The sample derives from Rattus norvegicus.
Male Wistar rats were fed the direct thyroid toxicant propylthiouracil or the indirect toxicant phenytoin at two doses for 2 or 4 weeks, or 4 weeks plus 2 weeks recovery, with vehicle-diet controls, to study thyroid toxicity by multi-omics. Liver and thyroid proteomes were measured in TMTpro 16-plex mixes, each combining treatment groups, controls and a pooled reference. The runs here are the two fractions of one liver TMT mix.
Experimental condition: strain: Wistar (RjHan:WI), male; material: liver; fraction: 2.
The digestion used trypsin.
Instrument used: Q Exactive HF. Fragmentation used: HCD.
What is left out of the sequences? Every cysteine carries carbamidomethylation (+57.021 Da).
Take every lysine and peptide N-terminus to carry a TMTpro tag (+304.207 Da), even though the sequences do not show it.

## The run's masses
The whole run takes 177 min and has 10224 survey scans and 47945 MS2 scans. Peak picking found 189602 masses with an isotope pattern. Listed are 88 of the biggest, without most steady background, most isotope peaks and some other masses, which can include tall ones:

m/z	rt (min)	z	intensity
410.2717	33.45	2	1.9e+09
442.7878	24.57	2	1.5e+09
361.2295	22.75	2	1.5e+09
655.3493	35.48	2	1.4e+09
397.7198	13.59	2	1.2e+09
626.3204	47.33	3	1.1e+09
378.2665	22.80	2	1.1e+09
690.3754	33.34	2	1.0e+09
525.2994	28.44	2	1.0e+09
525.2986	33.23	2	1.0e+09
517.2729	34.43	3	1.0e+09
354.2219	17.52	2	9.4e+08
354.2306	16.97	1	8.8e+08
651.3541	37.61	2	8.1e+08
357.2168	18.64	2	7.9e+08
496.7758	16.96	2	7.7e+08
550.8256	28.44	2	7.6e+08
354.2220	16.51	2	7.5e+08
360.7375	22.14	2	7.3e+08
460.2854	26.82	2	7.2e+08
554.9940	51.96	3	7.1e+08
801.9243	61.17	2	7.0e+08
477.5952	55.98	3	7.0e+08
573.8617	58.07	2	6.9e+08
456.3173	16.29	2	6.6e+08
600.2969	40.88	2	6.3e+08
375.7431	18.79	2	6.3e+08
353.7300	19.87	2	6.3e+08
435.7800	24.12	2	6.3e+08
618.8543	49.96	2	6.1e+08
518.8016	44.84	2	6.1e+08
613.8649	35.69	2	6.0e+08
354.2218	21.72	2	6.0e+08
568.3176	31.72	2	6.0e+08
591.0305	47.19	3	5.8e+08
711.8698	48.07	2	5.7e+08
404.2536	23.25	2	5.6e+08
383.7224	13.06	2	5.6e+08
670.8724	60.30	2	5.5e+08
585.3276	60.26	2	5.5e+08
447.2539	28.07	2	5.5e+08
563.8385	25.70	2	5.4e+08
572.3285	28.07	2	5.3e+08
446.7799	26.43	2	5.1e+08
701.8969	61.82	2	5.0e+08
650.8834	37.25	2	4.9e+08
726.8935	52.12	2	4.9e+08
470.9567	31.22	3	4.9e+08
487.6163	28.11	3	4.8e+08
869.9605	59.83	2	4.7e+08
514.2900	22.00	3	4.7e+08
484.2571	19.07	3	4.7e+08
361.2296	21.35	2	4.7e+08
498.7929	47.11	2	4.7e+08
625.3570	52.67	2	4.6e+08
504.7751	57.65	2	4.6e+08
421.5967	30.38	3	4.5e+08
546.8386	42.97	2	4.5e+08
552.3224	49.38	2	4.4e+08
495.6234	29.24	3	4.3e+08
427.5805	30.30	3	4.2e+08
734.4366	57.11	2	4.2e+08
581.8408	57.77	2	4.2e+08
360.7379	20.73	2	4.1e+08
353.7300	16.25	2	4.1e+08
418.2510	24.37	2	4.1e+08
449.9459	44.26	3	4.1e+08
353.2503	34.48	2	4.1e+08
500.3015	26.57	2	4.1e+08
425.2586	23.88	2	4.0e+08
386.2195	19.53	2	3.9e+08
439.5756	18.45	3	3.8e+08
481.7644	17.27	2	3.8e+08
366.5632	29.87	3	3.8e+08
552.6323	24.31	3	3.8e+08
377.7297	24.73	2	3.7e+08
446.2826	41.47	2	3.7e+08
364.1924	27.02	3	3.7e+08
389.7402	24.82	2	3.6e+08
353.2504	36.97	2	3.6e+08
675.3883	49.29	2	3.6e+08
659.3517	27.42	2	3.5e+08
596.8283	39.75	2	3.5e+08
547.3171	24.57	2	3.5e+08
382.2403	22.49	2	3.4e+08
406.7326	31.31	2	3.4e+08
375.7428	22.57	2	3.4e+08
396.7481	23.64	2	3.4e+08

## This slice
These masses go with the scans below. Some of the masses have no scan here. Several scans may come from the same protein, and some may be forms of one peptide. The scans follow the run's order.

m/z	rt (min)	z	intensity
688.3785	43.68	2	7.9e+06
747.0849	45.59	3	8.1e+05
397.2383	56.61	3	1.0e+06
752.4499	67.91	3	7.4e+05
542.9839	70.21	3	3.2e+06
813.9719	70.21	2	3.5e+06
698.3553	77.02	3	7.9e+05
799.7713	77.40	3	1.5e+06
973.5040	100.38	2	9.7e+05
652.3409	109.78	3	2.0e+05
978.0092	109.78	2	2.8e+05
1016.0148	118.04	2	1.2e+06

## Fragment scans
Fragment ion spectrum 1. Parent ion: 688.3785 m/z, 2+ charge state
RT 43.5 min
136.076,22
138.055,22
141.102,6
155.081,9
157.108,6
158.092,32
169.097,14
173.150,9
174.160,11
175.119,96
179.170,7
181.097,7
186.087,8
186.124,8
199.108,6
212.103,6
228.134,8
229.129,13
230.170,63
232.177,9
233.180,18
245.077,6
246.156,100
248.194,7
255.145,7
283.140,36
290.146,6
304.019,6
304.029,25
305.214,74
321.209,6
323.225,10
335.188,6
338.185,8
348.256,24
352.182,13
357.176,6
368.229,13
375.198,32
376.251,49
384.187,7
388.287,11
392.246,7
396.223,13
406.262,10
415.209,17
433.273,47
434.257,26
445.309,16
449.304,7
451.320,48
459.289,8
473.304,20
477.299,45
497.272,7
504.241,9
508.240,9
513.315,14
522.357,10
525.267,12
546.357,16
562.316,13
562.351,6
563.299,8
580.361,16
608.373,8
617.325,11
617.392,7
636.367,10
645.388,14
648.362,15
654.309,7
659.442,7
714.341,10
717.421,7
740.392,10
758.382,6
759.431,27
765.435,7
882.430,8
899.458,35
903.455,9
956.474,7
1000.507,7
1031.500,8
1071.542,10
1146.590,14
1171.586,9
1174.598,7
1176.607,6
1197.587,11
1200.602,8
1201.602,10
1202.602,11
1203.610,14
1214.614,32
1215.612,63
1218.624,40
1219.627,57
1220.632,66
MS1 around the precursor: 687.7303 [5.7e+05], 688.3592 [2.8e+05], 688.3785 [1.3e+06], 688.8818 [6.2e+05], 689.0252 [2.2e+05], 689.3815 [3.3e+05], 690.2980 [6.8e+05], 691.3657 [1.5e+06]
Labelled peaks: 175.119 = y1 | 246.156 = y2 | 375.198 = y3 | 504.241 = y4 | 617.325 = y5 | 899.458 = y8 | 1000.507 = y9 | 376.251 = b1 | 477.299 = b2 | 645.388 = b4 | 759.431 = b5 | 157.108 = y1-H2O | 158.092 = y1-NH3 | 229.129 = y2-NH3 | 714.341 = y6-NH3 | 882.430 = y8-NH3 | 459.289 = b2-H2O | 348.256 = a1 | 449.304 = a2 | 546.357 = a3 | 617.392 = a4 | 283.140 = PAN internal | 357.176 = NLE internal | 384.187 = TPAN internal | 396.223 = PANL internal | 525.267 = PANLE internal | 654.309 = PANLEE internal | 305.214 = whole tag
Assignment: ATPANLEEAR, probability 99%

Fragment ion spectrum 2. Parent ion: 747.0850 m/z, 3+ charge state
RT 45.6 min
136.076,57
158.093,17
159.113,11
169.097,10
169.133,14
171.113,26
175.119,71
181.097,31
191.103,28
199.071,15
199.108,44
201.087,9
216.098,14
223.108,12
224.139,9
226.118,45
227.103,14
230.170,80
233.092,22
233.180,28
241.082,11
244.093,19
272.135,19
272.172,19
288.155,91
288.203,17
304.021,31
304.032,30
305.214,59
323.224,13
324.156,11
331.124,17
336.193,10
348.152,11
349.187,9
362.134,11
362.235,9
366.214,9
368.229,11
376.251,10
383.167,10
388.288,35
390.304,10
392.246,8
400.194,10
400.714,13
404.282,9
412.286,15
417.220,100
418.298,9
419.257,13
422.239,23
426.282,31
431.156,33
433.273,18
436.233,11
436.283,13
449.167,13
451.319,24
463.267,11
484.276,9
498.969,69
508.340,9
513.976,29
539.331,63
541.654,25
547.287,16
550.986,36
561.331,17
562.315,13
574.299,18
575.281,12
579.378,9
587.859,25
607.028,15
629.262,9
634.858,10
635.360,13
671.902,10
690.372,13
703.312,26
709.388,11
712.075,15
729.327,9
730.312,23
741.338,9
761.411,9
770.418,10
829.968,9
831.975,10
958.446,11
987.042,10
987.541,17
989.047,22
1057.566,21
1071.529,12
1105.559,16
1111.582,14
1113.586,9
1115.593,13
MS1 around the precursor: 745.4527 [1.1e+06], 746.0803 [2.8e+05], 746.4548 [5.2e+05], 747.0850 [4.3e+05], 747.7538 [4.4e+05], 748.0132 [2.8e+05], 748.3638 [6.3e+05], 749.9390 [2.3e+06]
Labelled peaks: no assignments
Assignment: no peptide assigned

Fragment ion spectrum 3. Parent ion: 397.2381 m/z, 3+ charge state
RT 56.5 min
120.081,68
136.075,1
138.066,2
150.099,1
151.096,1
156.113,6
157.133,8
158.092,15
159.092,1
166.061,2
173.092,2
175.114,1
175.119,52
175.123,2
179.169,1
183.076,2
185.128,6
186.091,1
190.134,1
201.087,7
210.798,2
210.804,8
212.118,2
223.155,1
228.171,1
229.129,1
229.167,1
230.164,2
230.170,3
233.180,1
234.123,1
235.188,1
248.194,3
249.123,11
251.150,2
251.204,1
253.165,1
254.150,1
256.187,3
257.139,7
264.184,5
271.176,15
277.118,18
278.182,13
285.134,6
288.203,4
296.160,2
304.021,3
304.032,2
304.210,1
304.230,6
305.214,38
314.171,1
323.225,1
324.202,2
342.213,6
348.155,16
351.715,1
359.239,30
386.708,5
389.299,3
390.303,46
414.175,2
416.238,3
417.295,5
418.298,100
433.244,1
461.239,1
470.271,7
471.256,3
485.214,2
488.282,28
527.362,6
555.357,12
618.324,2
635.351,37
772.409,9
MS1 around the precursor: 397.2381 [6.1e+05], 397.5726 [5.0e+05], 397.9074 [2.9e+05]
Labelled peaks: 175.119 = y1 | 288.203 = y2 | 359.239 = y3 | 488.282 = y4 | 635.351 = y5 | 772.409 = y6 | 386.708 = y6++ | 418.298 = b1 | 555.357 = b2 | 278.182 = b2++ | 351.715 = b3++ | 416.238 = b4++ | 158.092 = y1-NH3 | 271.176 = y2-NH3 | 342.213 = y3-NH3 | 470.271 = y4-H2O | 471.256 = y4-NH3 | 618.324 = y5-NH3 | 390.303 = a1 | 527.362 = a2 | 157.133 = AL-CO internal | 173.092 = EA-CO internal | 183.076 = EA-H2O internal | 185.128 = AL internal | 201.087 = EA internal | 249.123 = FE-CO internal | 257.139 = HF-CO internal | 277.118 = FE internal | 285.134 = HF internal | 296.160 = EAL-H2O internal | 314.171 = EAL internal | 348.155 = FEA internal | 414.175 = HFE internal | 461.239 = FEAL internal | 485.214 = HFEA internal | 120.081 = imm(F) | 305.214 = whole tag
Assignment: LHFEALR, probability 99%

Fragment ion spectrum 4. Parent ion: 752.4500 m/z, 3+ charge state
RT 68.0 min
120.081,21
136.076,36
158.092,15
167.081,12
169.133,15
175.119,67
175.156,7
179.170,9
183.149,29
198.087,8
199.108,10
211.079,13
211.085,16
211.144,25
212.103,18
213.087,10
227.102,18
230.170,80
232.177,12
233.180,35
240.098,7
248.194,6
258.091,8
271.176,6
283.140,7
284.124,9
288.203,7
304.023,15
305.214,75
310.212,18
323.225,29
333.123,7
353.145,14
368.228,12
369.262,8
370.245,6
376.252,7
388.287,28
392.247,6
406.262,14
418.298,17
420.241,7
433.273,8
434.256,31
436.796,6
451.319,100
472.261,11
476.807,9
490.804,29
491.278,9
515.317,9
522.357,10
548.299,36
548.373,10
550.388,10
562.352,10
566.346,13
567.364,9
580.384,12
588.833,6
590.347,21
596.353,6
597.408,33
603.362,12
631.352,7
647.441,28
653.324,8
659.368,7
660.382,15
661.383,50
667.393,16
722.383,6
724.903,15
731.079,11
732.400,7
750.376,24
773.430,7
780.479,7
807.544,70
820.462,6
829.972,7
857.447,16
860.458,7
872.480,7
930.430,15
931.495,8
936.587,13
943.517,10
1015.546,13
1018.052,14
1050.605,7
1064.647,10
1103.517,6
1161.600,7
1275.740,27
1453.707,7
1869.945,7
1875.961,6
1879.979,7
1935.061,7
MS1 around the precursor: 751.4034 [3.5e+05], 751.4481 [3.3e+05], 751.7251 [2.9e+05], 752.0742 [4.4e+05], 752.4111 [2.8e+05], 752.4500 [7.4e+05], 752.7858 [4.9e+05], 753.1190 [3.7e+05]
Labelled peaks: 175.119 = y1 | 288.203 = y2 | 597.408 = y5 | 807.544 = y7 | 936.587 = y8 | 1064.647 = y9 | 1275.740 = y11 | 434.256 = b1 | 490.804 = b3++ | 596.353 = b5++ | 660.382 = b6++ | 724.903 = b7++ | 773.430 = b8++ | 829.972 = b9++ | 158.092 = y1-NH3 | 271.176 = y2-NH3 | 369.262 = y3-H2O | 370.245 = y3-NH3 | 580.384 = y5-NH3 | 406.262 = a1 | 310.212 = PIV internal | 305.214 = whole tag
Assignment: EKNPNQEPIPIVLR, probability 98%

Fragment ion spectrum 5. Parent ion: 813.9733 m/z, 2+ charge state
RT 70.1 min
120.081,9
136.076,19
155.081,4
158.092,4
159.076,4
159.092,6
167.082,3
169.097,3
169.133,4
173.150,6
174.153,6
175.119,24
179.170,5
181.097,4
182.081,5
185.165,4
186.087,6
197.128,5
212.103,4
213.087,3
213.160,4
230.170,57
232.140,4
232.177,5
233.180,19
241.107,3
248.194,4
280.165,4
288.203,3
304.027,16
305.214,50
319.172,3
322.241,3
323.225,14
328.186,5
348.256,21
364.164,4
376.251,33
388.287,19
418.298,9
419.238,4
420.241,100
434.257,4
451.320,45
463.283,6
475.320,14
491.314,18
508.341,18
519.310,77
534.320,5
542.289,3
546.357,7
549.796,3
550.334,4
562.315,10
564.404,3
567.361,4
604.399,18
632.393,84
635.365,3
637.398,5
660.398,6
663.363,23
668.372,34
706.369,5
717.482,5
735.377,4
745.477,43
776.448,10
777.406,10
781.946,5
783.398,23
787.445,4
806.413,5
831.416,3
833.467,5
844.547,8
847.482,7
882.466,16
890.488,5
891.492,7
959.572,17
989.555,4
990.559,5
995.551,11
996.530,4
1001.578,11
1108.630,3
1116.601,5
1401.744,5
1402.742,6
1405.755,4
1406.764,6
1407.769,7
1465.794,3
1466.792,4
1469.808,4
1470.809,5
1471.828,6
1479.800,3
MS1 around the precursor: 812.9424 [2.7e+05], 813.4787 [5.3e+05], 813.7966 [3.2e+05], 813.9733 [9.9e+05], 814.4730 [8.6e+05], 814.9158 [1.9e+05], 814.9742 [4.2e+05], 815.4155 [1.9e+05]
Labelled peaks: 451.320 = y1 | 508.341 = y2 | 668.372 = y3 | 783.398 = y4 | 882.466 = y5 | 995.551 = y6 | 1108.630 = y7 | 420.241 = b1 | 519.310 = b2 | 632.393 = b3 | 745.477 = b4 | 844.547 = b5 | 959.572 = b6 | 491.314 = a2 | 604.399 = a3 | 717.482 = a4 | 185.165 = VI-CO internal | 213.160 = VI internal | 328.186 = IVD internal | 305.214 = whole tag
Assignment: DVIIVDCGK, probability 99%
Another precursor seems to contribute: AADTIGYPVM[Oxidation]IR (2+), giving 175.119 = y1 | 288.203 = y2 | 562.315 = b3 | 663.363 = b4 | 776.448 = b5 | 833.467 = b6 | 996.530 = b7

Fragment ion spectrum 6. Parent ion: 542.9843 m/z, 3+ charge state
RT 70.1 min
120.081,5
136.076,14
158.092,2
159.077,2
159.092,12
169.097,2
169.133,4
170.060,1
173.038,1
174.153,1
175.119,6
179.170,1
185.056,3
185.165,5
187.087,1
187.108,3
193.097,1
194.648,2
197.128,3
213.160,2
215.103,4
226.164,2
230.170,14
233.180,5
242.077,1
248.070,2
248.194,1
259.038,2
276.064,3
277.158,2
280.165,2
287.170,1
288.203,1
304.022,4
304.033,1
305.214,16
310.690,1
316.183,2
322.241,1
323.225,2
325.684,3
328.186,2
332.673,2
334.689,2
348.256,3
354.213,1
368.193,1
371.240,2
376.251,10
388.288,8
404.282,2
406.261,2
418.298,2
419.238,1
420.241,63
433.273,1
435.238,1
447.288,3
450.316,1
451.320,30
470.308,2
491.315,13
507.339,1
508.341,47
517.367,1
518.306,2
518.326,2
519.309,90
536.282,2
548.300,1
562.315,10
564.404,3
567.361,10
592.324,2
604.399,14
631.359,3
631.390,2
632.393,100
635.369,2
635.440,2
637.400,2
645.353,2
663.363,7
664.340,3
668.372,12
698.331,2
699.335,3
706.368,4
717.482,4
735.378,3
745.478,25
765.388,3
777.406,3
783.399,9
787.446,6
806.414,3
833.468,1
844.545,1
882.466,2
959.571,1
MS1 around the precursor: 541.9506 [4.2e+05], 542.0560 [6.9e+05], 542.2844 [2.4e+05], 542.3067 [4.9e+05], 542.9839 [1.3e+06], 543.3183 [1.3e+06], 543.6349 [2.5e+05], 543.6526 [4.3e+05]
Same neutral mass as scan 5, in a different charge state and at about the same time. Shared peaks include that scan's b4, b5, b6, y1, y2, y3, y4 and y5.
Labelled peaks: 451.320 = y1 | 226.164 = y1++ | 508.341 = y2 | 668.372 = y3 | 334.689 = y3++ | 783.399 = y4 | 882.466 = y5 | 420.241 = b1 | 519.309 = b2 | 632.393 = b3 | 745.478 = b4 | 844.545 = b5 | 959.571 = b6 | 765.388 = y4-H2O | 491.315 = a2 | 604.399 = a3 | 717.482 = a4 | 185.165 = VI-CO internal | 187.108 = VD-CO internal | 213.160 = VI internal | 215.103 = VD internal | 248.070 = DC-CO internal | 276.064 = DC internal | 328.186 = IVD internal | 305.214 = whole tag
Assignment: DVIIVDCGK, probability 99%
Another precursor seems to contribute: AADTIGYPVM[Oxidation]IR (3+), giving 175.119 = y1 | 288.203 = y2 | 435.238 = y3 | 447.288 = b2 | 562.315 = b3 | 631.359 = y5 | 663.363 = b4 | 833.468 = b6

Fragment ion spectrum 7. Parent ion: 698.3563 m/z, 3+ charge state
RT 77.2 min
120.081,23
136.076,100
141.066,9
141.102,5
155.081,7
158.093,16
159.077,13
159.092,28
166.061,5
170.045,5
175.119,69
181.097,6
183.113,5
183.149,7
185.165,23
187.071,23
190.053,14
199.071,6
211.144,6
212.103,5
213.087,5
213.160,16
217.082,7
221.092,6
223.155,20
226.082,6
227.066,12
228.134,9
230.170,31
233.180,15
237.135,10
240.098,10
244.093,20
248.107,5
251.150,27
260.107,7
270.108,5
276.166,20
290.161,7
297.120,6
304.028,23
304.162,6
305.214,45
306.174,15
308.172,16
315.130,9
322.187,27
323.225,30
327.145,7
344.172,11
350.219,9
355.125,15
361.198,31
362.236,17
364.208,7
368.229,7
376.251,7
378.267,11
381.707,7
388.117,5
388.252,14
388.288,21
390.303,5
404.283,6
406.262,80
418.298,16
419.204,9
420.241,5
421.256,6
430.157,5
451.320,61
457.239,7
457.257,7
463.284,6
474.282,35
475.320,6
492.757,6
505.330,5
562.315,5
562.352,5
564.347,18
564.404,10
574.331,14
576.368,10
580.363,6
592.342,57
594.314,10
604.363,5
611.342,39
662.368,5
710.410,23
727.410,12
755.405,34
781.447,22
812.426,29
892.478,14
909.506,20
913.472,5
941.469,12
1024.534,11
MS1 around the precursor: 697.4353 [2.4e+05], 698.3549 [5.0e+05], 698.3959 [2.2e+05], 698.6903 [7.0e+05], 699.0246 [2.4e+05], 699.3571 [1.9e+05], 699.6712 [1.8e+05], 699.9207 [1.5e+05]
Labelled peaks: 175.119 = y1 | 361.198 = y2 | 474.282 = y3 | 611.342 = y4 | 306.174 = y4++ | 710.410 = y5 | 781.447 = y6 | 909.506 = y7 | 1024.534 = y8 | 406.262 = b1 | 592.342 = b2 | 755.405 = b3 | 812.426 = b4 | 941.469 = b5 | 158.093 = y1-NH3 | 344.172 = y2-NH3 | 457.257 = y3-NH3 | 594.314 = y4-NH3 | 892.478 = y7-NH3 | 574.331 = b2-H2O | 378.267 = a1 | 564.347 = a2 | 727.410 = a3 | 913.472 = a5 | 159.077 = GE-CO internal | 187.071 = GE internal | 221.092 = YG internal | 223.155 = HL-CO internal | 237.135 = VH internal | 244.093 = QD internal | 251.150 = HL internal | 297.120 = GEQ-H2O internal | 308.172 = AVH internal | 315.130 = GEQ internal | 350.219 = VHL internal | 421.256 = AVHL internal | 430.157 = GEQD internal | 136.076 = imm(Y) | 159.092 = imm(W) | 305.214 = whole tag
Assignment: TWYGEQDQAVHLWR, probability 99%

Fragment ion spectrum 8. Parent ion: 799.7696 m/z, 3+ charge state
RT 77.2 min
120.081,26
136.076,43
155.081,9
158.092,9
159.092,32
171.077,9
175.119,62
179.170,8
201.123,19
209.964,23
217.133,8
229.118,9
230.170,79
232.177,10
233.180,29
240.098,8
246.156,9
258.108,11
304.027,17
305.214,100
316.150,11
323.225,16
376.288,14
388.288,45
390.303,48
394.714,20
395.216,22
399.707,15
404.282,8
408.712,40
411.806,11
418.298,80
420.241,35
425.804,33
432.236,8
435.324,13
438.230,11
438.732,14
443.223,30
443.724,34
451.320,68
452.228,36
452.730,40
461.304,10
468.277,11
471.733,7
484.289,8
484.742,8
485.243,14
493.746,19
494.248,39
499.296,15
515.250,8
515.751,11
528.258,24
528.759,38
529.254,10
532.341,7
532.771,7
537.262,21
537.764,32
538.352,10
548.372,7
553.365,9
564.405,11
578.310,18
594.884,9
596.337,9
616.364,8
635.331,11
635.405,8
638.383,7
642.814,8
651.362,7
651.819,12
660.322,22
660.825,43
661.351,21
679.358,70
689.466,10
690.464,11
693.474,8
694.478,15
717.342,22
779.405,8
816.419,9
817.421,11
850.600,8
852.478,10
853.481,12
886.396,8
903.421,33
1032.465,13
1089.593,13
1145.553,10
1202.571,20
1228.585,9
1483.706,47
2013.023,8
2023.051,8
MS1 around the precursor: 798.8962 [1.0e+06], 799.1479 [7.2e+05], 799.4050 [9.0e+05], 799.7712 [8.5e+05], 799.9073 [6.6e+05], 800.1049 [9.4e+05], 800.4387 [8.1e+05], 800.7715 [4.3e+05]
Labelled peaks: 175.119 = y1 | 246.156 = y2 | 432.236 = y3 | 660.322 = y5 | 717.342 = y6 | 903.421 = y7 | 1032.465 = y8 | 1145.553 = y9 | 418.298 = b1 | 850.600 = b2 | 425.804 = b2++ | 553.365 = b5++ | 158.092 = y1-NH3 | 529.254 = y4-NH3 | 886.396 = y7-NH3 | 1228.585 = y10-CH4SO | 1483.706 = y13-CH4SO | 390.303 = a1 | 159.092 = imm(W) | 305.214 = whole tag
Assignment: LKPGTM[Oxidation]IEWGNNWAR, probability 99%

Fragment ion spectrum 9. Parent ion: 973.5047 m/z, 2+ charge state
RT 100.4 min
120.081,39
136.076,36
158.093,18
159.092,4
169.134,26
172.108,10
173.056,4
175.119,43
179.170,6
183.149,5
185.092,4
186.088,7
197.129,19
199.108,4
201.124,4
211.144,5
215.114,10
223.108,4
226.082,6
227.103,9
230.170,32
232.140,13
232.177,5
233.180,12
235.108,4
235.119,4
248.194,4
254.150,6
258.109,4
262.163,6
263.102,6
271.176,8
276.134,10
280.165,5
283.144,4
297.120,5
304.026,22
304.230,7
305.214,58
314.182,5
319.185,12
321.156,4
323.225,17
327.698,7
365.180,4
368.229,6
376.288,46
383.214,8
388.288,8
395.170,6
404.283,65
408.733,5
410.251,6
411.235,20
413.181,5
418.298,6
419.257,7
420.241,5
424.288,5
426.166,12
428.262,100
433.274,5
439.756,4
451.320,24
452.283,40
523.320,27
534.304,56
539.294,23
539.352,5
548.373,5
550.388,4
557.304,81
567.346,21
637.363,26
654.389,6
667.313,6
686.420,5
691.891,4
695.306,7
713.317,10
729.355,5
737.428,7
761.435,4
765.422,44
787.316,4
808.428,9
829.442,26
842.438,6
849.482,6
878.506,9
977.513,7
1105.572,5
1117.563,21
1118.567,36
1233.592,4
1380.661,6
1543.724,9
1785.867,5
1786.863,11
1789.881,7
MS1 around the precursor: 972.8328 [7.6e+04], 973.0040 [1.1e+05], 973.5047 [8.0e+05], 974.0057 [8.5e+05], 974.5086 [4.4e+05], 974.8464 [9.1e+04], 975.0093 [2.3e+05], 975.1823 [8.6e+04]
Labelled peaks: 175.119 = y1 | 232.140 = y2 | 428.262 = y4 | 557.304 = y5 | 729.355 = y7 | 365.180 = y7++ | 842.438 = y8 | 1117.563 = y10 | 404.283 = b1 | 567.346 = b2 | 829.442 = b4 | 158.093 = y1-NH3 | 215.114 = y2-NH3 | 314.182 = y3-NH3 | 410.251 = y4-H2O | 411.235 = y4-NH3 | 539.294 = y5-H2O | 376.288 = a1 | 539.352 = a2 | 686.420 = a3 | 169.134 = PV-CO internal | 173.056 = GD internal | 197.129 = PV internal | 199.108 = EP-CO internal | 227.103 = EP internal | 235.108 = FD-CO internal | 254.150 = PVG internal | 263.102 = FD internal | 276.134 = FQ internal | 426.166 = YFD internal | 120.081 = imm(F) | 136.076 = imm(Y) | 305.214 = whole tag
Assignment: VYFDFQIGDEPVGR, probability 99%

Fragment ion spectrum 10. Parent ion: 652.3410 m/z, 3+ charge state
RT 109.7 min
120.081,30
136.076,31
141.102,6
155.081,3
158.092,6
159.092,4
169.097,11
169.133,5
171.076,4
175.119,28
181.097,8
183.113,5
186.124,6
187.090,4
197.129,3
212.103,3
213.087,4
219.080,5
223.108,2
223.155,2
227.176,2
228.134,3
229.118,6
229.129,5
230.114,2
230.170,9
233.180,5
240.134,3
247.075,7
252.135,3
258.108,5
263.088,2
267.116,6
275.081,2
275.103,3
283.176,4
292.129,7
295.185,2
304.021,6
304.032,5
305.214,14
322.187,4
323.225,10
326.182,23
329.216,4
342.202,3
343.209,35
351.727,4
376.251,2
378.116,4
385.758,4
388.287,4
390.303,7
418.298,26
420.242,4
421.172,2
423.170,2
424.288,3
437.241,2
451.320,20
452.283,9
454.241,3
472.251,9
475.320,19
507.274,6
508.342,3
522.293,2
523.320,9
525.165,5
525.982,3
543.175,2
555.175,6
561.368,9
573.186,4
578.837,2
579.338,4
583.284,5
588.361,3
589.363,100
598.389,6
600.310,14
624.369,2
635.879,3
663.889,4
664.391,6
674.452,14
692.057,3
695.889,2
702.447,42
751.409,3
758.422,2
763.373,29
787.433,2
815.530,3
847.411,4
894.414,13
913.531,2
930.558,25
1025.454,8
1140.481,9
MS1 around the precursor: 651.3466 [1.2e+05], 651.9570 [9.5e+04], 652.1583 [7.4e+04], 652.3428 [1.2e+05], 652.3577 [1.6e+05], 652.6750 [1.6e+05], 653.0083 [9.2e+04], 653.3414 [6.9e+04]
Labelled peaks: 175.119 = y1 | 343.209 = y3 | 472.251 = y4 | 600.310 = y5 | 763.373 = y6 | 894.414 = y7 | 1025.454 = y8 | 1140.481 = y9 | 418.298 = b1 | 475.320 = b2 | 589.363 = b3 | 702.447 = b4 | 815.530 = b5 | 930.558 = b6 | 158.092 = y1-NH3 | 229.129 = y2-NH3 | 326.182 = y3-NH3 | 454.241 = y4-H2O | 583.284 = y5-NH3 | 913.531 = b6-NH3 | 390.303 = a1 | 561.368 = a3 | 674.452 = a4 | 141.102 = PA-CO internal | 169.097 = PA internal | 219.080 = DM-CO internal | 227.176 = LL internal | 228.134 = NL internal | 229.118 = LD internal | 230.114 = QE-CO internal | 247.075 = DM internal | 258.108 = QE internal | 263.088 = MM internal | 292.129 = YQ internal | 342.202 = LLD internal | 378.116 = DMM internal | 421.172 = YQE internal | 423.170 = MYQ internal | 136.076 = imm(Y) | 305.214 = whole tag
Assignment: LGNLLDMMYQEPAR, probability 99%

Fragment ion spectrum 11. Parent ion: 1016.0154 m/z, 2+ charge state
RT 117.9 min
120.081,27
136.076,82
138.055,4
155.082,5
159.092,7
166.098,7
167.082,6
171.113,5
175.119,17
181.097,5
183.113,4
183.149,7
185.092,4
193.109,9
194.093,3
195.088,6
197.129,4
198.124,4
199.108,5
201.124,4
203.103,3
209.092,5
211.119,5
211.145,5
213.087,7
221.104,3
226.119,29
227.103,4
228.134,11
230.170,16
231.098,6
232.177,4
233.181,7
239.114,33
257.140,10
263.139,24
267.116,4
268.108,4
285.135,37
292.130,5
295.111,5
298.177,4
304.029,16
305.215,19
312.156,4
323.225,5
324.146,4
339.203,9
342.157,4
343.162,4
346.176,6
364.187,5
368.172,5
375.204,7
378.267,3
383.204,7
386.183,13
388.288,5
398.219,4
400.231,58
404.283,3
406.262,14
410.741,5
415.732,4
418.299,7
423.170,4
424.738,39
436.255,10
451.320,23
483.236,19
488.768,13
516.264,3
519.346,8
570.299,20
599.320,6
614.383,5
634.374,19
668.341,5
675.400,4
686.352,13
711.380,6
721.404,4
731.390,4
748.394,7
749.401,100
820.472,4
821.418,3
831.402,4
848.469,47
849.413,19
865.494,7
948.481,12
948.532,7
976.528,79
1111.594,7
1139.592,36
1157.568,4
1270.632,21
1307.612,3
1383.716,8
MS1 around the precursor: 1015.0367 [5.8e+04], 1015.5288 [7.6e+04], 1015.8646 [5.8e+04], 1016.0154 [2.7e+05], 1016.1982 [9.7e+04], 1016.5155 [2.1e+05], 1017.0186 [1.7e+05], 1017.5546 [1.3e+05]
Labelled peaks: no assignments
Assignment: unidentified

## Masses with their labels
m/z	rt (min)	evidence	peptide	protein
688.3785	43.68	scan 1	ATPANLEEAR	Itih3
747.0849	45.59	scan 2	unknown	-
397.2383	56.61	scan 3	LHFEALR	Dguok
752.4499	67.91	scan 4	EKNPNQEPIPIVLR	Arhgap1
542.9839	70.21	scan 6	DVIIVDCGK	Ppib
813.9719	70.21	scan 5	DVIIVDCGK	Ppib
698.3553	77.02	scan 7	TWYGEQDQAVHLWR	Nipsnap1
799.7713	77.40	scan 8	LKPGTM[Oxidation]IEWGNNWAR	Nipsnap1
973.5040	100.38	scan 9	VYFDFQIGDEPVGR	Ppib
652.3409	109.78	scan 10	LGNLLDMMYQEPAR	Dguok
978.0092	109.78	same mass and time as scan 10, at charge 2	LGNLLDMMYQEPAR	Dguok
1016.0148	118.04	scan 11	unknown	-

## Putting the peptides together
- Scans 3 and 10: 2 peptides of Deoxyguanosine kinase (Dguok, D3ZDE4). These scans cover residues 92-105 and 293-299 of its 334 residues.
- Scans 5, 6 and 9: 2 peptides of Peptidyl-prolyl cis-trans isomerase B (Ppib, P24368). These scans cover residues 46-59 and 196-204 of its 216 residues.
- Scans 7 and 8: 2 peptides of Nipsnap homolog 1 (Nipsnap1, A0A8I6ALY8). These scans cover residues 144-157 and 222-236 of its 314 residues.